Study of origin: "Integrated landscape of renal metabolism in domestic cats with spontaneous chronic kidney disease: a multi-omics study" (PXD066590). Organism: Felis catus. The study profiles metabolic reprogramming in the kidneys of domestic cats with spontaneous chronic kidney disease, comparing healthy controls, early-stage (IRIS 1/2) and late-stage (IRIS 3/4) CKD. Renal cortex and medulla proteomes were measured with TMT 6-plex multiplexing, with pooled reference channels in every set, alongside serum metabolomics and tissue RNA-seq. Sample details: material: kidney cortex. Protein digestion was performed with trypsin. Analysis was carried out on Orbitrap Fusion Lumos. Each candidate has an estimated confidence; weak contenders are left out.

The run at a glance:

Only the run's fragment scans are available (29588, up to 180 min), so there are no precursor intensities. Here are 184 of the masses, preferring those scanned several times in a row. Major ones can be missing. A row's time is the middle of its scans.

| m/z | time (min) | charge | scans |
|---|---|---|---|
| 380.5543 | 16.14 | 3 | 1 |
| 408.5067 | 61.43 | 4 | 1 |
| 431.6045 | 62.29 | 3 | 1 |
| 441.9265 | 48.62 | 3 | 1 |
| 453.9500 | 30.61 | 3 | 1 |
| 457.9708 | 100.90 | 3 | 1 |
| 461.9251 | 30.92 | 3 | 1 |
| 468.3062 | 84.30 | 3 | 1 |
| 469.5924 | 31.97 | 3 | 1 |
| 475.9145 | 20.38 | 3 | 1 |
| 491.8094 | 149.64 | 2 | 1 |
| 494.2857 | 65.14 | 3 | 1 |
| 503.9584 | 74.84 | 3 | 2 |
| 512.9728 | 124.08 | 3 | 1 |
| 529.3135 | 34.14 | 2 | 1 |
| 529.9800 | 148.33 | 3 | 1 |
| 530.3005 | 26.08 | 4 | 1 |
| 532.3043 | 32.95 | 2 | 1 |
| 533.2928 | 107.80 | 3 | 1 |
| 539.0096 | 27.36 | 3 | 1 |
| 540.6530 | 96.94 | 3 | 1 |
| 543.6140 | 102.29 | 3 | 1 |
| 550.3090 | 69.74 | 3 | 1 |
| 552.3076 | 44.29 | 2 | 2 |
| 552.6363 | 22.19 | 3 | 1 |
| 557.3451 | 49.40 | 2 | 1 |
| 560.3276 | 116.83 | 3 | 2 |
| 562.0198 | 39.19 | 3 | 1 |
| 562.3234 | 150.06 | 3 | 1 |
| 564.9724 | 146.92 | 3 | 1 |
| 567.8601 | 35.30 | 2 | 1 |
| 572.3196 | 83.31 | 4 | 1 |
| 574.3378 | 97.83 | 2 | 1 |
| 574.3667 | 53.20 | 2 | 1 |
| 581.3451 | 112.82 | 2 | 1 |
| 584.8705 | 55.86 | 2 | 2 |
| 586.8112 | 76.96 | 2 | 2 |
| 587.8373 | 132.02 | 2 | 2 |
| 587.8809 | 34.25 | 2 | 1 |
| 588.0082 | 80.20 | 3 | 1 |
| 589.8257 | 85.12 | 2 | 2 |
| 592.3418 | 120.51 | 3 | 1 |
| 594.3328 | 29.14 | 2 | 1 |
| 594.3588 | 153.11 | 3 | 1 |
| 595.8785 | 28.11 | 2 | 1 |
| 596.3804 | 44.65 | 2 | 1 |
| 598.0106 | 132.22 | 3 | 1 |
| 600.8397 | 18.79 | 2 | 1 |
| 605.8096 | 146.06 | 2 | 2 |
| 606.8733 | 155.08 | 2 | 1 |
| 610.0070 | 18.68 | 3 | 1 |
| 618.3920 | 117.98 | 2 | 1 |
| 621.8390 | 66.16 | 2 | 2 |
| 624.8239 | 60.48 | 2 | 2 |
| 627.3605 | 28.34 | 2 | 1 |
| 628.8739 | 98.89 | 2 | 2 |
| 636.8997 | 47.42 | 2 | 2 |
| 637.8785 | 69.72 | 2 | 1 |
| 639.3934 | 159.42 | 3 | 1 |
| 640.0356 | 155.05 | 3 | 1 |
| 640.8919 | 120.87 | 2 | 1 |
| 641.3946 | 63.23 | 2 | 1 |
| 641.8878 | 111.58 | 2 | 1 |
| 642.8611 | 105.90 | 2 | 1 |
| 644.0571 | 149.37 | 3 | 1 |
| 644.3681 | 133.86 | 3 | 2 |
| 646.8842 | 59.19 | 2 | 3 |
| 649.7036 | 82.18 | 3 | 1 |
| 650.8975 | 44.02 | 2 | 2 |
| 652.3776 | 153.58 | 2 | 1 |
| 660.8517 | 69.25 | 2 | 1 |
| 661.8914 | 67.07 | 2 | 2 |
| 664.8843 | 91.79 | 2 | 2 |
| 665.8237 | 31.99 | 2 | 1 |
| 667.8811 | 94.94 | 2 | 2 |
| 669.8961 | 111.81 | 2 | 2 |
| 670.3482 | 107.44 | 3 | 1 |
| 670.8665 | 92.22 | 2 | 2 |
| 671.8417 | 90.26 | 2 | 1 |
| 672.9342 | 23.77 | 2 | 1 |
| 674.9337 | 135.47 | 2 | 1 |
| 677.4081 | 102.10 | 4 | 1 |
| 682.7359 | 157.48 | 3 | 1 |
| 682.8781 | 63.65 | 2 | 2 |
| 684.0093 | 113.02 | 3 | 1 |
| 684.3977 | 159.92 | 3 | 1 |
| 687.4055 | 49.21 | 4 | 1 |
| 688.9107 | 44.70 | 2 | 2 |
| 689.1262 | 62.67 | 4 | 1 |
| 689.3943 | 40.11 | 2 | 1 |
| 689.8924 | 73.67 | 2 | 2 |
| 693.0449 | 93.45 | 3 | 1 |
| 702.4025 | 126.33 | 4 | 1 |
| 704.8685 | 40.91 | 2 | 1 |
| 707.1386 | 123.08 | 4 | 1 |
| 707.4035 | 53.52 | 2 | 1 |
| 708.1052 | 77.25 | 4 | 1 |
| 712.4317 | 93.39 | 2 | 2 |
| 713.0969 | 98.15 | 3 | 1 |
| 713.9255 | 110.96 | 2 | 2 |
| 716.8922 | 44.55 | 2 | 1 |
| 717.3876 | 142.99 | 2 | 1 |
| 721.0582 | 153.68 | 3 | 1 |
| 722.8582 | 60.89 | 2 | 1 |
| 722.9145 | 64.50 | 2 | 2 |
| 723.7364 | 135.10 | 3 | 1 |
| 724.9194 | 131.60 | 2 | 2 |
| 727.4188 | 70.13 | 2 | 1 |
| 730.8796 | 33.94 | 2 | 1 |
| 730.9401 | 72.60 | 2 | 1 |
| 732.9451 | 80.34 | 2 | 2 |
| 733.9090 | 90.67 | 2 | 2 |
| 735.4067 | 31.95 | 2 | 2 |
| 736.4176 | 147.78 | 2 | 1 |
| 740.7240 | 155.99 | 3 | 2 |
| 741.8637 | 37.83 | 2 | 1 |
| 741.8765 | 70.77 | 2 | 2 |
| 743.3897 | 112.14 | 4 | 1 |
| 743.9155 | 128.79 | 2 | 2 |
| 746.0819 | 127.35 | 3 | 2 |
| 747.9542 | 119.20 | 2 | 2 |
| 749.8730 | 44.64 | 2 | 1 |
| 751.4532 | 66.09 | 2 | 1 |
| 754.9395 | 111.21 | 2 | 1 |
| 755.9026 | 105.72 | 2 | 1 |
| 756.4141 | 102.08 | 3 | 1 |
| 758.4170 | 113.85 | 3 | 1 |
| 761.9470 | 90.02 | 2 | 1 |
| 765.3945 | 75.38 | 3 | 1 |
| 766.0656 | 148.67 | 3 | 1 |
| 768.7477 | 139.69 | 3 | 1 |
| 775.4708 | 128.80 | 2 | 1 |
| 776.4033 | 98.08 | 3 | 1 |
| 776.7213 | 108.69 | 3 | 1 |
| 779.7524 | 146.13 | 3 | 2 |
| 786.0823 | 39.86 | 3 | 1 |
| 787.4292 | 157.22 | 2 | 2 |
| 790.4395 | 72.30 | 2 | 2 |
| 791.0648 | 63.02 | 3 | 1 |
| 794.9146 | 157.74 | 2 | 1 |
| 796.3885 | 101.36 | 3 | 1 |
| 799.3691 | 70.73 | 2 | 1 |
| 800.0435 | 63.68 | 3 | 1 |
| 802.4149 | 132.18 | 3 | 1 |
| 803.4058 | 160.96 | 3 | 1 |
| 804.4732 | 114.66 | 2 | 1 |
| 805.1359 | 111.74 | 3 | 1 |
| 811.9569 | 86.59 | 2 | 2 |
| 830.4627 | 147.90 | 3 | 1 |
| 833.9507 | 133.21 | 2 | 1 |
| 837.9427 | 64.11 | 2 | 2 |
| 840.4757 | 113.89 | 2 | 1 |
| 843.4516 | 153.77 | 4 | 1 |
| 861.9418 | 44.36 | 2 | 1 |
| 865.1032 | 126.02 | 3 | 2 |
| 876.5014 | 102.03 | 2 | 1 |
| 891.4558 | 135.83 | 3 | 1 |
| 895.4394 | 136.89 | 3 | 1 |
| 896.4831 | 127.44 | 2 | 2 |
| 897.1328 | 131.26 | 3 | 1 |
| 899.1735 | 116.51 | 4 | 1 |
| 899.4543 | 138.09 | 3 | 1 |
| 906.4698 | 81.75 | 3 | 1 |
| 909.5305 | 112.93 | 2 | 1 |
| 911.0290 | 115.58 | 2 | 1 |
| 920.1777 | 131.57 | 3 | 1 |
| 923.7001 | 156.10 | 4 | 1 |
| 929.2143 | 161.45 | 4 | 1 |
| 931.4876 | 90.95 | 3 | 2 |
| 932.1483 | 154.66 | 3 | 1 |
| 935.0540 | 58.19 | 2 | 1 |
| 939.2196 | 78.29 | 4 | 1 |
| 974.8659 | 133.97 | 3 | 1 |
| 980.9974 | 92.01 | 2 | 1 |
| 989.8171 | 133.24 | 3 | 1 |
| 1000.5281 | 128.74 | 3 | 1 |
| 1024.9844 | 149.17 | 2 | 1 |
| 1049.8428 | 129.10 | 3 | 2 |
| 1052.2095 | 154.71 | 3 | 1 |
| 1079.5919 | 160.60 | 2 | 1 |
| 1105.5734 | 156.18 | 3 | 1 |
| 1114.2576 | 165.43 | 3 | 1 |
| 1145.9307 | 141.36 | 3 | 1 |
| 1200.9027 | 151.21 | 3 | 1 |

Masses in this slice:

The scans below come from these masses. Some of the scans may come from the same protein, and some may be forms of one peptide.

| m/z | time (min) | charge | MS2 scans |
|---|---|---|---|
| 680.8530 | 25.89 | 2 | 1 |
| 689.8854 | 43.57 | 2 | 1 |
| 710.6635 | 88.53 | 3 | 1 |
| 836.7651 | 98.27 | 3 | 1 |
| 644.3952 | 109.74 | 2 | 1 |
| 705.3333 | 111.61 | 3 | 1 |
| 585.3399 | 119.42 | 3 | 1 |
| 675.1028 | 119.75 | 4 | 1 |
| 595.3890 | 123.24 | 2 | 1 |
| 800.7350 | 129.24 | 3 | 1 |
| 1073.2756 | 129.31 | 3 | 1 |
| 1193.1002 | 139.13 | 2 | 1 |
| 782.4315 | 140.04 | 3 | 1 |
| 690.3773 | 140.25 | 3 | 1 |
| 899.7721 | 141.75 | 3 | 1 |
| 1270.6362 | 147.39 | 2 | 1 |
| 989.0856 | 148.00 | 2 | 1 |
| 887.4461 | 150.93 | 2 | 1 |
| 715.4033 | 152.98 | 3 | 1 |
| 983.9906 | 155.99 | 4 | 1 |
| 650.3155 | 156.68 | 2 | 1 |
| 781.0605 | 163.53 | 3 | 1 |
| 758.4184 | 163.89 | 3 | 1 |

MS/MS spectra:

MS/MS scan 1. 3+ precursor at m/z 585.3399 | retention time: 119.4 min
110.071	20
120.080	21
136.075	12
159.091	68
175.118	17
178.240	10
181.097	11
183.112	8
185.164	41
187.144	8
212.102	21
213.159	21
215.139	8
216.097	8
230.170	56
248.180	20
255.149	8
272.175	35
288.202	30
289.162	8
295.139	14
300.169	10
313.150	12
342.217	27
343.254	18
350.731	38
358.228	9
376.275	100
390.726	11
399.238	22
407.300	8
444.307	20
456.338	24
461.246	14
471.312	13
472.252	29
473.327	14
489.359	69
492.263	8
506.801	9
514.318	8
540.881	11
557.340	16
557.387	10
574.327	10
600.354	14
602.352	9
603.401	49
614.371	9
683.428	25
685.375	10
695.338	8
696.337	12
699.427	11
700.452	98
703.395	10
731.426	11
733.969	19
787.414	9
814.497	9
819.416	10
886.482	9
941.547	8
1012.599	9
Proposed peptides:
#1 LVWIETPTNPNLK(+229.16) 0.99
Fragment matches:
110.071	20	?
120.080	21	?
136.075	12	?
159.091	68	W immonium
175.118	17	?
178.240	10	?
181.097	11	?
183.112	8	?
185.164	41	a2
187.144	8	?
212.102	21	int(NP)
213.159	21	b2
215.139	8	?
216.097	8	int(TN)
230.170	56	whole tag
248.180	20	?
255.149	8	?
272.175	35	int(WI-CO)
288.202	30	?
289.162	8	?
295.139	14	int(PTN-H2O)
300.169	10	int(WI)
313.150	12	int(PTN)
342.217	27	y4-NH3 2+
343.254	18	?
350.731	38	y4 2+
358.228	9	?
376.275	100	y1
390.726	11	?
399.238	22	b3
407.300	8	?
444.307	20	?
456.338	24	?
461.246	14	?
471.312	13	?
472.252	29	?
473.327	14	?
489.359	69	y2
492.263	8	?
506.801	9	y7 2+
514.318	8	?
540.881	11	?
557.340	16	?
557.387	10	?
574.327	10	?
600.354	14	?
602.352	9	?
603.401	49	y3
614.371	9	?
683.428	25	y4-NH3
685.375	10	?
695.338	8	?
696.337	12	?
699.427	11	?
700.452	98	y4
703.395	10	?
731.426	11	?
733.969	19	?
787.414	9	?
814.497	9	y5
819.416	10	?
886.482	9	?
941.547	8	?
1012.599	9	y7

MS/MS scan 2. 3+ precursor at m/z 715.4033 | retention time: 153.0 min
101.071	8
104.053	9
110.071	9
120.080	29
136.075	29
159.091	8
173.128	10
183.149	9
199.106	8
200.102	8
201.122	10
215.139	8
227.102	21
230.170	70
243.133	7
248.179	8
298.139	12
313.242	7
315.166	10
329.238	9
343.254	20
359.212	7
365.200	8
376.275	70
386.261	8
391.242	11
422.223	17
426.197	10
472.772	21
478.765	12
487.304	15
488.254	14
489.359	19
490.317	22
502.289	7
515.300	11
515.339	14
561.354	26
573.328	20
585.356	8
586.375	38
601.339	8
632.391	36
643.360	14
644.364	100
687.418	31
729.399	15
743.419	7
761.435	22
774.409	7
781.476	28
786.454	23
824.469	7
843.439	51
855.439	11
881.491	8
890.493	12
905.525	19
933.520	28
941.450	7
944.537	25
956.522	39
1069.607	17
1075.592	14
Proposed peptides:
#1 (+229.16)-EELQNLINSLEAANK(+229.16) 0.99
Fragment matches:
101.071	8	Q immonium
104.053	9	?
110.071	9	?
120.080	29	?
136.075	29	?
159.091	8	?
173.128	10	?
183.149	9	?
199.106	8	?
200.102	8	?
201.122	10	?
215.139	8	?
227.102	21	?
230.170	70	whole tag
243.133	7	?
248.179	8	?
298.139	12	?
313.242	7	?
315.166	10	int(INS)
329.238	9	?
343.254	20	?
359.212	7	b1
365.200	8	?
376.275	70	y1
386.261	8	?
391.242	11	?
422.223	17	?
426.197	10	?
472.772	21	?
478.765	12	?
487.304	15	?
488.254	14	b2
489.359	19	?
490.317	22	y2
502.289	7	?
515.300	11	?
515.339	14	?
561.354	26	y3
573.328	20	?
585.356	8	?
586.375	38	?
601.339	8	b3
632.391	36	y4
643.360	14	?
644.364	100	?
687.418	31	?
729.399	15	b4
743.419	7	y5-H2O
761.435	22	y5
774.409	7	?
781.476	28	?
786.454	23	?
824.469	7	?
843.439	51	b5
855.439	11	?
881.491	8	?
890.493	12	?
905.525	19	?
933.520	28	?
941.450	7	?
944.537	25	?
956.522	39	b6
1069.607	17	b7
1075.592	14	y8

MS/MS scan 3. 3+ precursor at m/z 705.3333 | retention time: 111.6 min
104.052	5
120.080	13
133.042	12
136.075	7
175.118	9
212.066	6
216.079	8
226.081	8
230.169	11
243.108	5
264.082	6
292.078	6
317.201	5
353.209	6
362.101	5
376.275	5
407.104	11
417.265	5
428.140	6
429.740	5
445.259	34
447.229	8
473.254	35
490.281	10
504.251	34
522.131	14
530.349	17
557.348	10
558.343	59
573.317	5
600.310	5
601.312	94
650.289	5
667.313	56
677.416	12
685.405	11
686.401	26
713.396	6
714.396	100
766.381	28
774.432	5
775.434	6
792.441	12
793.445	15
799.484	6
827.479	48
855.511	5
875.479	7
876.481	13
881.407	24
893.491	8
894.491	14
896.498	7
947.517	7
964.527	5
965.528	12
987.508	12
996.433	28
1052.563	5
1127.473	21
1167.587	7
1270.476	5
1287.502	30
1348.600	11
Proposed peptides:
#1 (+229.16)-AGDQIIC(+57.02)MDDVYGGTNR 0.99
Fragment matches:
104.052	5	M immonium
120.080	13	?
133.042	12	C(cam) immonium
136.075	7	Y immonium
175.118	9	y1
212.066	6	?
216.079	8	?
226.081	8	?
230.169	11	whole tag
243.108	5	?
264.082	6	int(C(+57.02)M-CO)
292.078	6	int(C(+57.02)M)
317.201	5	?
353.209	6	?
362.101	5	int(MDD)
376.275	5	?
407.104	11	int(C(+57.02)MD)
417.265	5	?
428.140	6	?
429.740	5	?
445.259	34	a3
447.229	8	y4
473.254	35	b3
490.281	10	?
504.251	34	y5
522.131	14	int(C(+57.02)MDD)
530.349	17	?
557.348	10	?
558.343	59	?
573.317	5	a4
600.310	5	?
601.312	94	b4
650.289	5	y6-NH3
667.313	56	y6
677.416	12	?
685.405	11	?
686.401	26	a5
713.396	6	?
714.396	100	b5
766.381	28	y7
774.432	5	?
775.434	6	?
792.441	12	?
793.445	15	?
799.484	6	a6
827.479	48	b6
855.511	5	?
875.479	7	?
876.481	13	?
881.407	24	y8
893.491	8	?
894.491	14	?
896.498	7	?
947.517	7	?
964.527	5	?
965.528	12	?
987.508	12	b7
996.433	28	y9
1052.563	5	?
1127.473	21	y10
1167.587	7	?
1270.476	5	y11-NH3
1287.502	30	y11
1348.600	11	b10

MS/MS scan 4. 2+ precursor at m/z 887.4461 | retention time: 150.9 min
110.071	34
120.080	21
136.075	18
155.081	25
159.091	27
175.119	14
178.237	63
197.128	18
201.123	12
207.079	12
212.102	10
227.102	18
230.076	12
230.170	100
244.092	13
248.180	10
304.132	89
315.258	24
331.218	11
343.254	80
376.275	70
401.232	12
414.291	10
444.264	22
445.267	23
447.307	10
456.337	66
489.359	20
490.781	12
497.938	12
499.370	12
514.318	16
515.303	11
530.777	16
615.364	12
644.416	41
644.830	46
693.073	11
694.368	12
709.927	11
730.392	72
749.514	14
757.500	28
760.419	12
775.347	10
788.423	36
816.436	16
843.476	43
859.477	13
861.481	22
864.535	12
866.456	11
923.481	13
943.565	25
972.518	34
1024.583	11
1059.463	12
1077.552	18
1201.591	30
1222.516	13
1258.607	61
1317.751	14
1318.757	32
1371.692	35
Proposed peptides:
#1 (+229.16)-GNLTDLENN(+0.98)GIVPGM 0.90
#2 (+229.16)-GNLTDLEN(+0.98)NGIVPGM 0.05
Localization is not certain.
Fragment matches (top candidate):
110.071	34	?
120.080	21	?
136.075	18	?
155.081	25	?
159.091	27	?
175.119	14	?
178.237	63	?
197.128	18	?
201.123	12	?
207.079	12	y2
212.102	10	?
227.102	18	?
230.076	12	?
230.170	100	whole tag
244.092	13	?
248.180	10	?
304.132	89	y3
315.258	24	?
331.218	11	?
343.254	80	?
376.275	70	?
401.232	12	b2
414.291	10	?
444.264	22	?
445.267	23	?
447.307	10	?
456.337	66	?
489.359	20	?
490.781	12	?
497.938	12	?
499.370	12	?
514.318	16	b3
515.303	11	?
530.777	16	?
615.364	12	b4
644.416	41	?
644.830	46	?
693.073	11	?
694.368	12	?
709.927	11	?
730.392	72	b5
749.514	14	?
757.500	28	?
760.419	12	?
775.347	10	?
788.423	36	?
816.436	16	?
843.476	43	b6
859.477	13	?
861.481	22	?
864.535	12	?
866.456	11	?
923.481	13	?
943.565	25	?
972.518	34	b7
1024.583	11	?
1059.463	12	?
1077.552	18	?
1201.591	30	b9
1222.516	13	?
1258.607	61	b10
1317.751	14	?
1318.757	32	?
1371.692	35	b11

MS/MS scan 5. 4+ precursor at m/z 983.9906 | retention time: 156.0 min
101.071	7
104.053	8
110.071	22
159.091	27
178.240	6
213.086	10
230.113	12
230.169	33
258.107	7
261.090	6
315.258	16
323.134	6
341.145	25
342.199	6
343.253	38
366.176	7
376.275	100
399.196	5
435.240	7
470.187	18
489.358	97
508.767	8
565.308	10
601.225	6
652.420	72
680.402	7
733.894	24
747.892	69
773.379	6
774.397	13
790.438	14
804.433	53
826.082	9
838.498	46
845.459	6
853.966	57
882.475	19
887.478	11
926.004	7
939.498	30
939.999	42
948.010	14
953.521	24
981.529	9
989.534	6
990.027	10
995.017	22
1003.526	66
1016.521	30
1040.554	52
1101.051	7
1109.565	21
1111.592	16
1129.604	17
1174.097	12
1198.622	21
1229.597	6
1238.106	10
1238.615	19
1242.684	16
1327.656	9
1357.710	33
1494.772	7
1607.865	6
Proposed peptides:
#1 (+229.16)-LPSC(+57.02)SLEIIDHIVGNQPDQEMESASDWYLK(+229.16) 0.99
Fragment matches:
101.071	7	Q immonium
104.053	8	M immonium
110.071	22	H immonium
159.091	27	W immonium
178.240	6	?
213.086	10	int(PD)
230.113	12	int(QE-CO)
230.169	33	whole tag
258.107	7	int(QE)
261.090	6	int(EM)
315.258	16	a1
323.134	6	?
341.145	25	int(QPD)
342.199	6	int(IID)
343.253	38	b1
366.176	7	int(IDH)
376.275	100	y1
399.196	5	int(VGNQ)
435.240	7	?
470.187	18	int(PDQE)
489.358	97	y2
508.767	8	?
565.308	10	?
601.225	6	int(PDQEM)
652.420	72	y3
680.402	7	?
733.894	24	?
747.892	69	b11 2+
773.379	6	?
774.397	13	b5
790.438	14	?
804.433	53	b12 2+
826.082	9	?
838.498	46	y4
845.459	6	?
853.966	57	b13 2+
882.475	19	b14 2+
887.478	11	b6
926.004	7	?
939.498	30	b15 2+
939.999	42	b15 2+ M+1
948.010	14	?
953.521	24	y5
981.529	9	?
989.534	6	?
990.027	10	?
995.017	22	b16-NH3 2+
1003.526	66	b16 2+
1016.521	30	b7
1040.554	52	y6
1101.051	7	b18-NH3 2+
1109.565	21	b18 2+
1111.592	16	y7
1129.604	17	b8
1174.097	12	?
1198.622	21	y8
1229.597	6	b20-NH3 2+
1238.106	10	b20 2+
1238.615	19	b20 2+ M+1
1242.684	16	b9
1327.656	9	y9
1357.710	33	b10
1494.772	7	b11
1607.865	6	b12

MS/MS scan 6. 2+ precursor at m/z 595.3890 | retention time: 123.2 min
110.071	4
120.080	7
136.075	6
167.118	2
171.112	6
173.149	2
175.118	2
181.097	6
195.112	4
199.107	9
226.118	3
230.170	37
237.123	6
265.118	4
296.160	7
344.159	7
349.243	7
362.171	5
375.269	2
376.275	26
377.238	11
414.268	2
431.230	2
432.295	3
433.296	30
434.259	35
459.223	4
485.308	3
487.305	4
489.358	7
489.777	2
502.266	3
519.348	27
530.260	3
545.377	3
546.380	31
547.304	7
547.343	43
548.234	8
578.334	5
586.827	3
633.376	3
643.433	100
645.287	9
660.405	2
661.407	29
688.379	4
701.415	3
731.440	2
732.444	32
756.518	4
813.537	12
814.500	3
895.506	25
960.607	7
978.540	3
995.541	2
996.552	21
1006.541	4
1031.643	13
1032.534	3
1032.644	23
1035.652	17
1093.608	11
Proposed peptides:
#1 (+229.16)-FGIPGLK(+229.16) 0.99
Fragment matches:
110.071	4	?
120.080	7	F immonium
136.075	6	?
167.118	2	?
171.112	6	int(GI)
173.149	2	?
175.118	2	?
181.097	6	?
195.112	4	?
199.107	9	?
226.118	3	?
230.170	37	whole tag
237.123	6	?
265.118	4	?
296.160	7	?
344.159	7	?
349.243	7	a1
362.171	5	?
375.269	2	?
376.275	26	y1
377.238	11	b1
414.268	2	?
431.230	2	?
432.295	3	?
433.296	30	?
434.259	35	b2
459.223	4	?
485.308	3	?
487.305	4	?
489.358	7	y2
489.777	2	?
502.266	3	?
519.348	27	a3
530.260	3	?
545.377	3	?
546.380	31	y3
547.304	7	?
547.343	43	b3
548.234	8	?
578.334	5	?
586.827	3	?
633.376	3	?
643.433	100	y4
645.287	9	?
660.405	2	?
661.407	29	?
688.379	4	?
701.415	3	b5
731.440	2	?
732.444	32	?
756.518	4	y5
813.537	12	y6
814.500	3	b6
895.506	25	?
960.607	7	?
978.540	3	?
995.541	2	?
996.552	21	?
1006.541	4	?
1031.643	13	?
1032.534	3	?
1032.644	23	?
1035.652	17	?
1093.608	11	?

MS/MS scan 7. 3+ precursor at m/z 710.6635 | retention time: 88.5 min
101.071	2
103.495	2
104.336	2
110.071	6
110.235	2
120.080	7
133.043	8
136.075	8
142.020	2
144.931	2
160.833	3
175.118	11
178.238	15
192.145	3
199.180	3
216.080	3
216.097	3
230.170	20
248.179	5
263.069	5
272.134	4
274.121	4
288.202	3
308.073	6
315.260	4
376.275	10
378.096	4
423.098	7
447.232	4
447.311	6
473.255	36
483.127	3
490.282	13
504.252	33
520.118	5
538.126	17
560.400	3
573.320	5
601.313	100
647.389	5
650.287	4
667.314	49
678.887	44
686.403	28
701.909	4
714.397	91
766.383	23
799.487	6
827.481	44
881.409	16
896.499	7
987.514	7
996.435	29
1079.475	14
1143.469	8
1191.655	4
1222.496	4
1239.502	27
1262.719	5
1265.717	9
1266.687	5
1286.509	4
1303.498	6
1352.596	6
Compared with scan 3, this peptide measures about 15.99 Da heavier. Recurring here: that scan's b7, y1, y4, y5, y6, y7, y8 and y9. Shifted by that mass: scan 3's y10 to 1143.469, y11 to 1303.498.
Proposed peptides:
#1 (+229.16)-AGDQIIC(+57.02)M(+15.99)DDVYGGTNR 0.99
Fragment matches:
101.071	2	Q immonium
103.495	2	?
104.336	2	?
110.071	6	?
110.235	2	?
120.080	7	?
133.043	8	C(cam) immonium
136.075	8	Y immonium
142.020	2	?
144.931	2	?
160.833	3	?
175.118	11	y1
178.238	15	?
192.145	3	?
199.180	3	?
216.080	3	?
216.097	3	int(TN)
230.170	20	whole tag
248.179	5	?
263.069	5	int(M(+15.99)D)
272.134	4	y2-NH3
274.121	4	int(IC(+57.02))
288.202	3	?
308.073	6	int(C(+57.02)M(+15.99))
315.260	4	?
376.275	10	?
378.096	4	int(M(+15.99)DD)
423.098	7	int(C(+57.02)M(+15.99)D)
447.232	4	y4
447.311	6	?
473.255	36	b3
483.127	3	?
490.282	13	?
504.252	33	y5
520.118	5	?
538.126	17	int(C(+57.02)M(+15.99)DD)
560.400	3	?
573.320	5	a4
601.313	100	b4
647.389	5	?
650.287	4	y6-NH3
667.314	49	y6
678.887	44	?
686.403	28	a5
701.909	4	?
714.397	91	b5
766.383	23	y7
799.487	6	a6
827.481	44	b6
881.409	16	y8
896.499	7	?
987.514	7	b7
996.435	29	y9
1079.475	14	y10-CH4SO
1143.469	8	y10
1191.655	4	?
1222.496	4	?
1239.502	27	y11-CH4SO
1262.719	5	?
1265.717	9	?
1266.687	5	?
1286.509	4	?
1303.498	6	y11
1352.596	6	?

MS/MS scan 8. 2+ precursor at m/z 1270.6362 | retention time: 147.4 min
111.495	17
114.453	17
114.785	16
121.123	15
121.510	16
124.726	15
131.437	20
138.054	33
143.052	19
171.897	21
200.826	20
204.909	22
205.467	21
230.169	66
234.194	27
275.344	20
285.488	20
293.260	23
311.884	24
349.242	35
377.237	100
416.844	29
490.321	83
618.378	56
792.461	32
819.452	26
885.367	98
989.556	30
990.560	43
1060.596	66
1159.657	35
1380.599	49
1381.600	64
Proposed peptides:
#1 (+229.16)-FLQNSLGAVPSPVDC(+57.02)YLC(+57.02)NR picked at isotope +1 0.90
Fragment matches:
111.495	17	?
114.453	17	?
114.785	16	?
121.123	15	?
121.510	16	?
124.726	15	?
131.437	20	?
138.054	33	?
143.052	19	?
171.897	21	?
200.826	20	?
204.909	22	?
205.467	21	?
230.169	66	whole tag
234.194	27	?
275.344	20	?
285.488	20	?
293.260	23	?
311.884	24	?
349.242	35	a1
377.237	100	b1
416.844	29	?
490.321	83	b2
618.378	56	b3
792.461	32	?
819.452	26	b5
885.367	98	y6
989.556	30	b7
990.560	43	b7 M+1
1060.596	66	b8
1159.657	35	b9
1380.599	49	y11
1381.600	64	y11 M+1

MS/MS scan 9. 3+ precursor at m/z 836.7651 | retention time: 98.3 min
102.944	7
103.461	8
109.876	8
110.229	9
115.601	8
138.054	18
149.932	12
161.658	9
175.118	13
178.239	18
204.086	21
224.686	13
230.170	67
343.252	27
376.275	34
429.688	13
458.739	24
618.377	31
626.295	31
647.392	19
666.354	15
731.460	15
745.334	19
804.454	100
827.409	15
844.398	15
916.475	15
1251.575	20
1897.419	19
Proposed peptides:
#1 (+229.16)-LFSSHDYGDPQEATLGANK(+229.16) 0.90
Fragment matches:
102.944	7	?
103.461	8	?
109.876	8	?
110.229	9	?
115.601	8	?
138.054	18	?
149.932	12	?
161.658	9	?
175.118	13	?
178.239	18	?
204.086	21	?
224.686	13	?
230.170	67	whole tag
343.252	27	b1
376.275	34	y1
429.688	13	?
458.739	24	b6 2+
618.377	31	y4
626.295	31	b9 2+
647.392	19	?
666.354	15	?
731.460	15	y5
745.334	19	?
804.454	100	?
827.409	15	?
844.398	15	?
916.475	15	b6
1251.575	20	b9
1897.419	19	?

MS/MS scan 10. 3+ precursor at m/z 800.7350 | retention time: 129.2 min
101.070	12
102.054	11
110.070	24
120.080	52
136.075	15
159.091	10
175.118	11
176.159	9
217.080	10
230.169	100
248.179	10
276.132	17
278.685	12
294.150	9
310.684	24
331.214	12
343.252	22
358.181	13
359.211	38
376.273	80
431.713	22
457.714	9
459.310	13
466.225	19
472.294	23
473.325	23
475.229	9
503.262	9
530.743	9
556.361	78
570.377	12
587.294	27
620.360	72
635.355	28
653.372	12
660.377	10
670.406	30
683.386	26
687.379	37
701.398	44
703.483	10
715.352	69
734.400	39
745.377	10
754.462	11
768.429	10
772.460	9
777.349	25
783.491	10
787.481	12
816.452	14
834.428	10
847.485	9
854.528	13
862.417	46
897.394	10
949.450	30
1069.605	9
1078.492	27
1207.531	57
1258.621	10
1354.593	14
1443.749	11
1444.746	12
Proposed peptides:
#1 (+229.16)-DGGQQFSEEFQALNPM(+15.99)K(+229.16) 0.99
Fragment matches:
101.070	12	Q immonium
102.054	11	E immonium
110.070	24	?
120.080	52	F immonium
136.075	15	?
159.091	10	?
175.118	11	?
176.159	9	?
217.080	10	?
230.169	100	whole tag
248.179	10	?
276.132	17	?
278.685	12	y3-CH4SO 2+
294.150	9	?
310.684	24	y3 2+
331.214	12	?
343.252	22	?
358.181	13	?
359.211	38	?
376.273	80	y1
431.713	22	?
457.714	9	?
459.310	13	y2-CH4SO
466.225	19	?
472.294	23	?
473.325	23	?
475.229	9	?
503.262	9	?
530.743	9	?
556.361	78	y3-CH4SO
570.377	12	?
587.294	27	b4
620.360	72	y3
635.355	28	?
653.372	12	?
660.377	10	?
670.406	30	y4-CH4SO
683.386	26	?
687.379	37	?
701.398	44	?
703.483	10	?
715.352	69	b5
734.400	39	y4
745.377	10	?
754.462	11	?
768.429	10	?
772.460	9	?
777.349	25	?
783.491	10	y5-CH4SO
787.481	12	?
816.452	14	?
834.428	10	a6
847.485	9	y5
854.528	13	y6-CH4SO
862.417	46	b6
897.394	10	?
949.450	30	b7
1069.605	9	?
1078.492	27	b8
1207.531	57	b9
1258.621	10	?
1354.593	14	b10
1443.749	11	?
1444.746	12	?

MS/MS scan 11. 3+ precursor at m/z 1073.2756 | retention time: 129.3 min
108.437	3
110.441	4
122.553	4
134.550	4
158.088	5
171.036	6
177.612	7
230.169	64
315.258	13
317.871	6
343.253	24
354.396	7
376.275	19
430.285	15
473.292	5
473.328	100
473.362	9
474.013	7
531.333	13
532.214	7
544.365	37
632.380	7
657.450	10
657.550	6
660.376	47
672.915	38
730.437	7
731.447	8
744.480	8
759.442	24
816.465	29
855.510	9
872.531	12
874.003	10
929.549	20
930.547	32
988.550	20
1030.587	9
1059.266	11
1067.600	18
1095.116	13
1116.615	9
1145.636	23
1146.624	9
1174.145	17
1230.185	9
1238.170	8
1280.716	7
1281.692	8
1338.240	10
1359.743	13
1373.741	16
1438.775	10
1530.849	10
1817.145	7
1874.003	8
Proposed peptides:
#1 (+229.16)-ISTEVGITNVDLSTVDK(+229.16)DQSIAPK(+229.16) 0.99
Fragment matches:
108.437	3	?
110.441	4	?
122.553	4	?
134.550	4	?
158.088	5	?
171.036	6	?
177.612	7	?
230.169	64	whole tag
315.258	13	a1
317.871	6	?
343.253	24	b1
354.396	7	?
376.275	19	y1
430.285	15	b2
473.292	5	int(DK(+229.16))
473.328	100	y2
473.362	9	?
474.013	7	?
531.333	13	b3
532.214	7	?
544.365	37	y3
632.380	7	a4
657.450	10	y4
657.550	6	?
660.376	47	b4
672.915	38	y8 2+
730.437	7	?
731.447	8	a5
744.480	8	y5
759.442	24	b5
816.465	29	b6
855.510	9	y6-NH3
872.531	12	y6
874.003	10	y12 2+
929.549	20	b7
930.547	32	y13 2+
988.550	20	?
1030.587	9	b8
1059.266	11	?
1067.600	18	prec-NH3 3+
1095.116	13	?
1116.615	9	?
1145.636	23	?
1146.624	9	?
1174.145	17	?
1230.185	9	y19 2+
1238.170	8	?
1280.716	7	?
1281.692	8	?
1338.240	10	?
1359.743	13	?
1373.741	16	?
1438.775	10	?
1530.849	10	?
1817.145	7	?
1874.003	8	b16

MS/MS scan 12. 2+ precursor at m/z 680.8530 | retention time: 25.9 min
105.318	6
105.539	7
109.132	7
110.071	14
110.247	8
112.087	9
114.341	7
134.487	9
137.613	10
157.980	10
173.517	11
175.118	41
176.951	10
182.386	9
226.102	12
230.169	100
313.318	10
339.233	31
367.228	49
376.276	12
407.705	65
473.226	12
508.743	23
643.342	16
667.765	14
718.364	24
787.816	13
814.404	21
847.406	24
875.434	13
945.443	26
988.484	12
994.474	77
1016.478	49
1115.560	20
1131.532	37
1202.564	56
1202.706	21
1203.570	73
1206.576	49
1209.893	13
Proposed peptides:
#1 (+229.16)-HFENGMAVAR 0.99
Fragment matches:
105.318	6	?
105.539	7	?
109.132	7	?
110.071	14	H immonium
110.247	8	?
112.087	9	R-NH3 immonium
114.341	7	?
134.487	9	?
137.613	10	?
157.980	10	?
173.517	11	?
175.118	41	y1
176.951	10	?
182.386	9	?
226.102	12	?
230.169	100	whole tag
313.318	10	?
339.233	31	a1
367.228	49	b1
376.276	12	?
407.705	65	b5 2+
473.226	12	b6 2+
508.743	23	b7 2+
643.342	16	b3
667.765	14	?
718.364	24	y7
787.816	13	?
814.404	21	b5
847.406	24	y8
875.434	13	?
945.443	26	b6
988.484	12	a7
994.474	77	y9
1016.478	49	b7
1115.560	20	?
1131.532	37	?
1202.564	56	?
1202.706	21	?
1203.570	73	?
1206.576	49	?
1209.893	13	?

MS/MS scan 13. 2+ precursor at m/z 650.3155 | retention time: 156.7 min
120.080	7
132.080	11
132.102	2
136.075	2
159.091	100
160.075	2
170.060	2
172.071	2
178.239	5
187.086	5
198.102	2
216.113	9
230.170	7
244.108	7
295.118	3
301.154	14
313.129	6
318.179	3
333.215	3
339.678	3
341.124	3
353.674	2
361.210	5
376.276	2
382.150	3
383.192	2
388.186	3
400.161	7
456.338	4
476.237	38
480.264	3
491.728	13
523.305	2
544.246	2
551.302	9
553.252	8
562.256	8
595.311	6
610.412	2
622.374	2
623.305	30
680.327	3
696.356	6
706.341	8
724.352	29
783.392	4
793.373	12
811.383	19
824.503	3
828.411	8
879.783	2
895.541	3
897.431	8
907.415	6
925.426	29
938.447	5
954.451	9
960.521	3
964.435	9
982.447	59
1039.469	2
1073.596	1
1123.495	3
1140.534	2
Proposed peptides:
#1 (+229.16)-MDFTSNGWL 0.99
Fragment matches:
120.080	7	F immonium
132.080	11	?
132.102	2	y1
136.075	2	?
159.091	100	W immonium
160.075	2	?
170.060	2	?
172.071	2	int(NG)
178.239	5	?
187.086	5	?
198.102	2	?
216.113	9	int(GW-CO)
230.170	7	whole tag
244.108	7	int(GW)
295.118	3	?
301.154	14	?
313.129	6	?
318.179	3	y2
333.215	3	a1
339.678	3	?
341.124	3	?
353.674	2	?
361.210	5	b1
376.276	2	?
382.150	3	?
383.192	2	?
388.186	3	?
400.161	7	?
456.338	4	?
476.237	38	b2
480.264	3	?
491.728	13	?
523.305	2	?
544.246	2	?
551.302	9	?
553.252	8	?
562.256	8	?
595.311	6	a3
610.412	2	?
622.374	2	?
623.305	30	b3
680.327	3	?
696.356	6	a4
706.341	8	b4-H2O
724.352	29	b4
783.392	4	a5
793.373	12	b5-H2O
811.383	19	b5
824.503	3	?
828.411	8	?
879.783	2	?
895.541	3	?
897.431	8	a6
907.415	6	b6-H2O
925.426	29	b6
938.447	5	?
954.451	9	a7
960.521	3	?
964.435	9	b7-H2O
982.447	59	b7
1039.469	2	?
1073.596	1	?
1123.495	3	?
1140.534	2	?

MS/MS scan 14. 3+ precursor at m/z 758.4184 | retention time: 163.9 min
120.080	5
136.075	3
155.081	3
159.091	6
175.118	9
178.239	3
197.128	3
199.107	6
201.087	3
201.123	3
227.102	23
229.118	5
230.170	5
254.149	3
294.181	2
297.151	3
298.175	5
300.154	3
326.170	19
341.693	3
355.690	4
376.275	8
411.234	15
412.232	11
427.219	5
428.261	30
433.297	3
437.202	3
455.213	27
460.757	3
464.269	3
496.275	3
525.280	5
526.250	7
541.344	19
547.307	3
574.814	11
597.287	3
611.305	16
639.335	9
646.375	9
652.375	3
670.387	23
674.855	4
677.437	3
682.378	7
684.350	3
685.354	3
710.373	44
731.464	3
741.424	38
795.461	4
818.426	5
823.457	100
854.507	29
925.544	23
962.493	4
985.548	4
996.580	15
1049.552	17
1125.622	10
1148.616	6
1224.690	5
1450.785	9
Proposed peptides:
#1 (+229.16)-FSM(+15.99)VLPEVEAALAEIPGVR 0.99
Fragment matches:
120.080	5	F immonium
136.075	3	?
155.081	3	int(PG)
159.091	6	?
175.118	9	y1
178.239	3	?
197.128	3	?
199.107	6	int(PE-CO)
201.087	3	int(EA)
201.123	3	int(EV-CO)
227.102	23	int(PE)
229.118	5	int(EV)
230.170	5	whole tag
254.149	3	int(PGV)
294.181	2	?
297.151	3	?
298.175	5	?
300.154	3	int(VEA)
326.170	19	int(PEV)
341.693	3	?
355.690	4	?
376.275	8	?
411.234	15	y4-NH3
412.232	11	?
427.219	5	?
428.261	30	y4
433.297	3	?
437.202	3	?
455.213	27	int(PEVE)
460.757	3	?
464.269	3	b2
496.275	3	?
525.280	5	?
526.250	7	int(PEVEA)
541.344	19	y5
547.307	3	b3-CH4SO
574.814	11	?
597.287	3	int(PEVEAA)
611.305	16	b3
639.335	9	?
646.375	9	b4-CH4SO
652.375	3	y6-H2O
670.387	23	y6
674.855	4	?
677.437	3	?
682.378	7	a4
684.350	3	?
685.354	3	?
710.373	44	b4
731.464	3	?
741.424	38	y7
795.461	4	a5
818.426	5	?
823.457	100	b5
854.507	29	y8
925.544	23	y9
962.493	4	?
985.548	4	b7-CH4SO
996.580	15	y10
1049.552	17	b7
1125.622	10	y11
1148.616	6	b8
1224.690	5	y12
1450.785	9	y14

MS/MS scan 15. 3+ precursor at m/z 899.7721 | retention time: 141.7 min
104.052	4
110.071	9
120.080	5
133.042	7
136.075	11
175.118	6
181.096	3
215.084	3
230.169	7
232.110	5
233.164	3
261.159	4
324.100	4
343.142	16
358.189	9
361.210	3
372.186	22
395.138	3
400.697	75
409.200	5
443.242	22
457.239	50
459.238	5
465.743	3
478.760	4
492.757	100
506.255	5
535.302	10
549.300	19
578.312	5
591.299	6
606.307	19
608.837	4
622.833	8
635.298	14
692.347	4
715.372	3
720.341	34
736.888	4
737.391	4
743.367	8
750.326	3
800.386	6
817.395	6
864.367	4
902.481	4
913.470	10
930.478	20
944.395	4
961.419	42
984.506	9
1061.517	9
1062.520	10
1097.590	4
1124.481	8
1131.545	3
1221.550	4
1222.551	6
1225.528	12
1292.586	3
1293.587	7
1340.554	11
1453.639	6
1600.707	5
Proposed peptides: none found

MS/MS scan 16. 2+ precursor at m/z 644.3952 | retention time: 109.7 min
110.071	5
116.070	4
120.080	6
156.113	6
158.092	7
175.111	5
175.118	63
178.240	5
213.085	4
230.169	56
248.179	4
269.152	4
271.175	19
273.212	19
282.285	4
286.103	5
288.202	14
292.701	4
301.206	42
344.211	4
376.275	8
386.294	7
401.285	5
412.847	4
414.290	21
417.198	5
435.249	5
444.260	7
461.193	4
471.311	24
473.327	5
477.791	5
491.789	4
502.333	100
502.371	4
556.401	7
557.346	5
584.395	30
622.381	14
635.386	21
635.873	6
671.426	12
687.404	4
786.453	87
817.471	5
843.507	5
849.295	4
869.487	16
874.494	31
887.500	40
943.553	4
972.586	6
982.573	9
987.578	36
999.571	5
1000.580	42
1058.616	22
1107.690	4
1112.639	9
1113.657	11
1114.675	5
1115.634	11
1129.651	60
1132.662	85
Proposed peptides:
#1 (+229.16)-ALGISDTLIR 0.99
Fragment matches:
110.071	5	?
116.070	4	?
120.080	6	?
156.113	6	?
158.092	7	y1-NH3
175.111	5	?
175.118	63	y1
178.240	5	?
213.085	4	?
230.169	56	whole tag
248.179	4	?
269.152	4	?
271.175	19	y2-NH3
273.212	19	a1
282.285	4	?
286.103	5	?
288.202	14	y2
292.701	4	?
301.206	42	b1
344.211	4	?
376.275	8	?
386.294	7	a2
401.285	5	y3
412.847	4	?
414.290	21	b2
417.198	5	int(ISDT)
435.249	5	?
444.260	7	?
461.193	4	?
471.311	24	b3
473.327	5	?
477.791	5	?
491.789	4	?
502.333	100	y4
502.371	4	?
556.401	7	a4
557.346	5	?
584.395	30	b4
622.381	14	?
635.386	21	prec-H2O 2+
635.873	6	prec-NH3 2+
671.426	12	b5
687.404	4	?
786.453	87	b6
817.471	5	y7
843.507	5	?
849.295	4	?
869.487	16	b7-H2O
874.494	31	y8
887.500	40	b7
943.553	4	?
972.586	6	a8
982.573	9	b8-H2O
987.578	36	y9
999.571	5	?
1000.580	42	b8
1058.616	22	?
1107.690	4	?
1112.639	9	?
1113.657	11	b9
1114.675	5	?
1115.634	11	?
1129.651	60	?
1132.662	85	?

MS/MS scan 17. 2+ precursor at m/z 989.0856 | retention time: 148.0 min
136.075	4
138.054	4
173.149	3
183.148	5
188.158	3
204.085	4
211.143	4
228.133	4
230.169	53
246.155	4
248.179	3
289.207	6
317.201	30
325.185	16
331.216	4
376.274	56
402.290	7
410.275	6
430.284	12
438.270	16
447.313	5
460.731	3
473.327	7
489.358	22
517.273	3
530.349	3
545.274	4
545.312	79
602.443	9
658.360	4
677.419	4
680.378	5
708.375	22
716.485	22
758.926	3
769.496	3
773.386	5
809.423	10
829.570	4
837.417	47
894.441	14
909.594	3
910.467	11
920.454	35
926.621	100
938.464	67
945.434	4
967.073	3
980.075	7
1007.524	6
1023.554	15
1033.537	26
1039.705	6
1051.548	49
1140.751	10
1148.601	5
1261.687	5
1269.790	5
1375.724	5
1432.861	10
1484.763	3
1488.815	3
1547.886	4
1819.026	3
Proposed peptides:
#1 (+229.16)-SIDYETIPINLIK(+229.16) 0.99
Fragment matches:
136.075	4	Y immonium
138.054	4	?
173.149	3	?
183.148	5	int(IP-CO)
188.158	3	?
204.085	4	?
211.143	4	int(IP)
228.133	4	int(IN)
230.169	53	whole tag
246.155	4	?
248.179	3	?
289.207	6	a1
317.201	30	b1
325.185	16	int(PIN)
331.216	4	?
376.274	56	y1
402.290	7	a2
410.275	6	?
430.284	12	b2
438.270	16	int(IPIN)
447.313	5	?
460.731	3	?
473.327	7	?
489.358	22	y2
517.273	3	?
530.349	3	?
545.274	4	?
545.312	79	b3
602.443	9	y3
658.360	4	?
677.419	4	?
680.378	5	a4
708.375	22	b4
716.485	22	y4
758.926	3	?
769.496	3	?
773.386	5	?
809.423	10	a5
829.570	4	y5
837.417	47	b5
894.441	14	?
909.594	3	y6-NH3
910.467	11	a6
920.454	35	b6-H2O
926.621	100	y6
938.464	67	b6
945.434	4	?
967.073	3	?
980.075	7	prec-H2O 2+
1007.524	6	?
1023.554	15	a7
1033.537	26	b7-H2O
1039.705	6	y7
1051.548	49	b7
1140.751	10	y8
1148.601	5	b8
1261.687	5	b9
1269.790	5	y9
1375.724	5	b10
1432.861	10	y10
1484.763	3	?
1488.815	3	b11
1547.886	4	y11
1819.026	3	?

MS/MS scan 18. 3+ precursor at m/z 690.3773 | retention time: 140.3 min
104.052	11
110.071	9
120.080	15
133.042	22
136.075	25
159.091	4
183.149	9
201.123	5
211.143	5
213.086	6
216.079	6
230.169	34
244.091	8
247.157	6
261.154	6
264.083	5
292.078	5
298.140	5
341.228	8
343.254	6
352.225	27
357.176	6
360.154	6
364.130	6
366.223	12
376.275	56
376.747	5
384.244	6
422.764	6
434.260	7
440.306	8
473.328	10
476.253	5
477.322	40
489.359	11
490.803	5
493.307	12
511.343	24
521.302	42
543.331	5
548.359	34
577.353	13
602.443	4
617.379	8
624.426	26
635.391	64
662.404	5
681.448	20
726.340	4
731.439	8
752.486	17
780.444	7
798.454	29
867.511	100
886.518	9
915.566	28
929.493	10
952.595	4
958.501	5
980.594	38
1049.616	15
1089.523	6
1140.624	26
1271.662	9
Proposed peptides:
#1 (+229.16)-PLALGADIC(+57.02)MYSATK(+229.16) 0.99
Fragment matches:
104.052	11	M immonium
110.071	9	?
120.080	15	?
133.042	22	C(cam) immonium
136.075	25	Y immonium
159.091	4	?
183.149	9	?
201.123	5	?
211.143	5	?
213.086	6	?
216.079	6	?
230.169	34	whole tag
244.091	8	int(GAD)
247.157	6	?
261.154	6	?
264.083	5	int(C(+57.02)M-CO)
292.078	5	int(C(+57.02)M)
298.140	5	?
341.228	8	?
343.254	6	?
352.225	27	?
357.176	6	int(LGAD)
360.154	6	?
364.130	6	?
366.223	12	?
376.275	56	y1
376.747	5	?
384.244	6	?
422.764	6	?
434.260	7	?
440.306	8	b2
473.328	10	?
476.253	5	?
477.322	40	y2
489.359	11	?
490.803	5	?
493.307	12	?
511.343	24	b3
521.302	42	?
543.331	5	?
548.359	34	y3
577.353	13	?
602.443	4	?
617.379	8	y4-H2O
624.426	26	b4
635.391	64	y4
662.404	5	?
681.448	20	b5
726.340	4	?
731.439	8	?
752.486	17	b6
780.444	7	y5-H2O
798.454	29	y5
867.511	100	b7
886.518	9	?
915.566	28	?
929.493	10	y6
952.595	4	a8
958.501	5	?
980.594	38	b8
1049.616	15	?
1089.523	6	y7
1140.624	26	b9
1271.662	9	b10

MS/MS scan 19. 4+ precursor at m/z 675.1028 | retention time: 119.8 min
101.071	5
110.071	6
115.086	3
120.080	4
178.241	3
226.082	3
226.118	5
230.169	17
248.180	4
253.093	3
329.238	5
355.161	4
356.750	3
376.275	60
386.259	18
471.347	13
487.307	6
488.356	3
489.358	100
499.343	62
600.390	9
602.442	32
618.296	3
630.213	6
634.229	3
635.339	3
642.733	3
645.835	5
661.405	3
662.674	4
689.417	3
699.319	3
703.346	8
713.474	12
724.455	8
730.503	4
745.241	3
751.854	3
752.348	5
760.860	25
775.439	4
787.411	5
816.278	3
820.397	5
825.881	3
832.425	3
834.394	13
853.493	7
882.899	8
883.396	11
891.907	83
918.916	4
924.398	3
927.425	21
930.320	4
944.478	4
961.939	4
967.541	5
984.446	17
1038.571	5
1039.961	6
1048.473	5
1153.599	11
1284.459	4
Proposed peptides:
#1 (+229.16)-VGIPQENADHDDFDANQLLK(+229.16) 0.99
Fragment matches:
101.071	5	Q immonium
110.071	6	H immonium
115.086	3	?
120.080	4	F immonium
178.241	3	?
226.082	3	?
226.118	5	int(PQ)
230.169	17	whole tag
248.180	4	?
253.093	3	int(DH)
329.238	5	b1
355.161	4	int(PQE)
356.750	3	?
376.275	60	y1
386.259	18	b2
471.347	13	a3
487.307	6	?
488.356	3	?
489.358	100	y2
499.343	62	b3
600.390	9	?
602.442	32	y3
618.296	3	?
630.213	6	?
634.229	3	?
635.339	3	?
642.733	3	?
645.835	5	b10 2+
661.405	3	?
662.674	4	?
689.417	3	?
699.319	3	?
703.346	8	b11 2+
713.474	12	y4-NH3
724.455	8	b5
730.503	4	y4
745.241	3	?
751.854	3	b12-H2O 2+
752.348	5	b12-NH3 2+
760.860	25	b12 2+
775.439	4	?
787.411	5	?
816.278	3	?
820.397	5	?
825.881	3	b13-NH3 2+
832.425	3	?
834.394	13	b13 2+
853.493	7	b6
882.899	8	b14-H2O 2+
883.396	11	b14-NH3 2+
891.907	83	b14 2+
918.916	4	b15-NH3 2+
924.398	3	?
927.425	21	b15 2+
930.320	4	?
944.478	4	?
961.939	4	?
967.541	5	b7
984.446	17	b16 2+
1038.571	5	b8
1039.961	6	b17-NH3 2+
1048.473	5	b17 2+
1153.599	11	b9
1284.459	4	?

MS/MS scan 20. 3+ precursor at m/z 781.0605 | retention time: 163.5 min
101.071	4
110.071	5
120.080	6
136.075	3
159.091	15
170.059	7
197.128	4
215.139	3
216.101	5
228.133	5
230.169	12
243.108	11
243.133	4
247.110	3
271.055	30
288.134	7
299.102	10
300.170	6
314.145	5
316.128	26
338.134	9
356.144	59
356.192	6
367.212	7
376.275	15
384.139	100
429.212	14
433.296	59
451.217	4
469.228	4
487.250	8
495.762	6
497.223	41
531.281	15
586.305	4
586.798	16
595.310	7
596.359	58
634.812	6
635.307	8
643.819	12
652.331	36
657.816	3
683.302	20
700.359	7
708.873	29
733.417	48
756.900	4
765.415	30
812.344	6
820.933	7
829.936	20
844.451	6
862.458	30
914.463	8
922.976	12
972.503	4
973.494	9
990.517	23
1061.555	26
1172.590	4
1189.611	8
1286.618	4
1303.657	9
Proposed peptides:
#1 (+229.16)-TIADMFQ(+0.98)NQDRNQDGK(+229.16) picked at isotope +1 0.25
Fragment matches:
101.071	4	Q immonium
110.071	5	?
120.080	6	F immonium
136.075	3	?
159.091	15	?
170.059	7	?
197.128	4	?
215.139	3	?
216.101	5	?
228.133	5	?
230.169	12	whole tag
243.108	11	?
243.133	4	?
247.110	3	?
271.055	30	?
288.134	7	?
299.102	10	?
300.170	6	?
314.145	5	?
316.128	26	?
338.134	9	?
356.144	59	?
356.192	6	?
367.212	7	?
376.275	15	y1
384.139	100	?
429.212	14	?
433.296	59	y2
451.217	4	?
469.228	4	?
487.250	8	?
495.762	6	?
497.223	41	?
531.281	15	y7 2+
586.305	4	y8-H2O 2+
586.798	16	y8-NH3 2+
595.310	7	y8 2+
596.359	58	?
634.812	6	?
635.307	8	?
643.819	12	y9-NH3 2+
652.331	36	y9 2+
657.816	3	?
683.302	20	?
700.359	7	?
708.873	29	?
733.417	48	?
756.900	4	?
765.415	30	?
812.344	6	?
820.933	7	?
829.936	20	?
844.451	6	?
862.458	30	?
914.463	8	?
922.976	12	?
972.503	4	?
973.494	9	?
990.517	23	?
1061.555	26	y7
1172.590	4	y8-NH3
1189.611	8	y8
1286.618	4	y9-NH3
1303.657	9	y9

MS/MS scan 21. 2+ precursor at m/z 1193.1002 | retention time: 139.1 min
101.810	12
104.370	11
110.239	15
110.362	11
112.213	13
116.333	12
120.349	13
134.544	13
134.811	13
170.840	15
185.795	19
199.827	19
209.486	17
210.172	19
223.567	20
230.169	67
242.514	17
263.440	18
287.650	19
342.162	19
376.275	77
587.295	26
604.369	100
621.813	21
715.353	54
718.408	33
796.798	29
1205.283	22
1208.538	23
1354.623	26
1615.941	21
Proposed peptides:
#1 (+229.16)-DGGQQFSEEFQALNPMK(+229.16) picked at isotope +1 0.90
Fragment matches:
101.810	12	?
104.370	11	?
110.239	15	?
110.362	11	?
112.213	13	?
116.333	12	?
120.349	13	?
134.544	13	?
134.811	13	?
170.840	15	?
185.795	19	?
199.827	19	?
209.486	17	?
210.172	19	?
223.567	20	?
230.169	67	whole tag
242.514	17	?
263.440	18	?
287.650	19	?
342.162	19	?
376.275	77	y1
587.295	26	b4
604.369	100	y3
621.813	21	?
715.353	54	b5
718.408	33	y4
796.798	29	?
1205.283	22	?
1208.538	23	?
1354.623	26	?
1615.941	21	?

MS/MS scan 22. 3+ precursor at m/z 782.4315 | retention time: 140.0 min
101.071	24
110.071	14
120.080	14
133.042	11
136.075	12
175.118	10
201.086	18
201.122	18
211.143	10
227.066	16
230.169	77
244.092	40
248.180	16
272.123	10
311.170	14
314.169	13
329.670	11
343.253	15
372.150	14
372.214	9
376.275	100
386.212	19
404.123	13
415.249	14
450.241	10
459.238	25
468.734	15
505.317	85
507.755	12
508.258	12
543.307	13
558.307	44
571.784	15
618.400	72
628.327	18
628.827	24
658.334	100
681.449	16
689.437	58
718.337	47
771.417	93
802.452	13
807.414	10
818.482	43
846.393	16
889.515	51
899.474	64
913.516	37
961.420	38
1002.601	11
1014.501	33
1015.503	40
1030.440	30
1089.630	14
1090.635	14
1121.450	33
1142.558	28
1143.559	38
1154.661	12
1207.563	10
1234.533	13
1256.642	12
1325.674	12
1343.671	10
Proposed peptides: not identified

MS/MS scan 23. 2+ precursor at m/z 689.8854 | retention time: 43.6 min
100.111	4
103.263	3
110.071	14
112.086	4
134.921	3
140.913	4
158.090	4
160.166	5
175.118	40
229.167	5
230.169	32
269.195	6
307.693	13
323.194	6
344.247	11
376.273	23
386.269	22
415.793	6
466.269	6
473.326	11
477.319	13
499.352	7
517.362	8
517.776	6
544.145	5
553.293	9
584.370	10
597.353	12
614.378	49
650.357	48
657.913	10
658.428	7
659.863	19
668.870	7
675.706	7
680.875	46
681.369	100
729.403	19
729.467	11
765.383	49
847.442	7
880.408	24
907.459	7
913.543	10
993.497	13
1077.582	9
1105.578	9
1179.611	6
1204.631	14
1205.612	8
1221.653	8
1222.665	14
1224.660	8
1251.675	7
Proposed peptides:
#1 (+229.16)-RLN(+0.98)DFASAVR 0.99
Fragment matches:
100.111	4	?
103.263	3	?
110.071	14	?
112.086	4	R-NH3 immonium
134.921	3	?
140.913	4	?
158.090	4	y1-NH3
160.166	5	?
175.118	40	y1
229.167	5	?
230.169	32	whole tag
269.195	6	?
307.693	13	?
323.194	6	?
344.247	11	?
376.273	23	?
386.269	22	b1
415.793	6	?
466.269	6	?
473.326	11	?
477.319	13	?
499.352	7	b2
517.362	8	?
517.776	6	b7 2+
544.145	5	?
553.293	9	b8 2+
584.370	10	?
597.353	12	b3-NH3
614.378	49	b3
650.357	48	y6
657.913	10	?
658.428	7	?
659.863	19	?
668.870	7	?
675.706	7	?
680.875	46	prec-H2O 2+
681.369	100	prec-NH3 2+
729.403	19	b4
729.467	11	?
765.383	49	y7
847.442	7	?
880.408	24	y8
907.459	7	?
913.543	10	?
993.497	13	y9
1077.582	9	a8
1105.578	9	b8
1179.611	6	?
1204.631	14	b9
1205.612	8	?
1221.653	8	?
1222.665	14	?
1224.660	8	?
1251.675	7	?

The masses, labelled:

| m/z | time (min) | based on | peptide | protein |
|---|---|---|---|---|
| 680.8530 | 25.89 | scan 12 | (+229.16)-HFENGMAVAR | CTH |
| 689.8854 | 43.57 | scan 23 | (+229.16)-RLN(+0.98)DFASAVR | COX5A |
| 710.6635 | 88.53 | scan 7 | (+229.16)-AGDQIIC(+57.02)M(+15.99)DDVYGGTNR | CTH |
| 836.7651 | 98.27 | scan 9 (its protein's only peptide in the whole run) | (+229.16)-LFSSHDYGDPQEATLGANK(+229.16) | FKBP10 (rests on one peptide) |
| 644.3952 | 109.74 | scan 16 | (+229.16)-ALGISDTLIR | CTH |
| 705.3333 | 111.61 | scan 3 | (+229.16)-AGDQIIC(+57.02)MDDVYGGTNR | CTH |
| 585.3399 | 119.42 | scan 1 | LVWIETPTNPNLK(+229.16) | CTH |
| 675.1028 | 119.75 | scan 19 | (+229.16)-VGIPQENADHDDFDANQLLK(+229.16) | DAB2 |
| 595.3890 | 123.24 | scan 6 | (+229.16)-FGIPGLK(+229.16) | HOGA1 |
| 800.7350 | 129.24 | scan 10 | (+229.16)-DGGQQFSEEFQALNPM(+15.99)K(+229.16) | GSTZ1 |
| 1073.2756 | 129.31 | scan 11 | (+229.16)-ISTEVGITNVDLSTVDK(+229.16)DQSIAPK(+229.16) | RPN2 |
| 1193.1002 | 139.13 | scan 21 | (+229.16)-DGGQQFSEEFQALNPMK(+229.16) picked at isotope +1 | GSTZ1 |
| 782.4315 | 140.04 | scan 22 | unknown | - |
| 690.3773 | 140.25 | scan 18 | (+229.16)-PLALGADIC(+57.02)MYSATK(+229.16) | CTH |
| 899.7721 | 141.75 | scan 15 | unknown | - |
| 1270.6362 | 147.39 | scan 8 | (+229.16)-FLQNSLGAVPSPVDC(+57.02)YLC(+57.02)NR picked at isotope +1 | CTH |
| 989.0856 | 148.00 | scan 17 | (+229.16)-SIDYETIPINLIK(+229.16) | GSTZ1 |
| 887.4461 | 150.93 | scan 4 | (+229.16)-GNLTDLENN(+0.98)GIVPGM (site uncertain) | HPD |
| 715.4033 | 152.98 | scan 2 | (+229.16)-EELQNLINSLEAANK(+229.16) | COMMD8 |
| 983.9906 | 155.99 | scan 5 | (+229.16)-LPSC(+57.02)SLEIIDHIVGNQPDQEMESASDWYLK(+229.16) | HPD |
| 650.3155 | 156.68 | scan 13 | (+229.16)-MDFTSNGWL | HOGA1 |
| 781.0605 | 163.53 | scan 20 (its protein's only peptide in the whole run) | (+229.16)-TIADMFQ(+0.98)NQDRNQDGK(+229.16) picked at isotope +1 (only a guess) | FKBP10, if the peptide is right (rests on one peptide) |
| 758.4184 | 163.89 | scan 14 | (+229.16)-FSM(+15.99)VLPEVEAALAEIPGVR | ISOC1 |

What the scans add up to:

- Scans 1, 3, 7, 8, 12, 16 and 18: 6 peptides of Cystathionine gamma-lyase (CTH, A0ABI7Y2U1). These scans cover residues 103-119, 153-165, 198-212, 238-257, 269-278 and 366-375 of its 405 residues.
- Scans 4 and 5: 2 peptides of 4-hydroxyphenylpyruvate dioxygenase (HPD, A0ABI7Z1G3). These scans cover residues 173-202 and 379-393 of its 393 residues.
- Scans 6 and 13: 2 peptides of 4-hydroxy-2-oxoglutarate aldolase 1 (HOGA1, A0ABI7Y8B5). These scans cover residues 120-126 and 156-164 of its 164 residues.
- Scans 10, 17 and 21: 2 peptides of maleylacetoacetate isomerase (GSTZ1, A0ABI7ZNH4). These scans cover residues 29-58 of its 217 residues.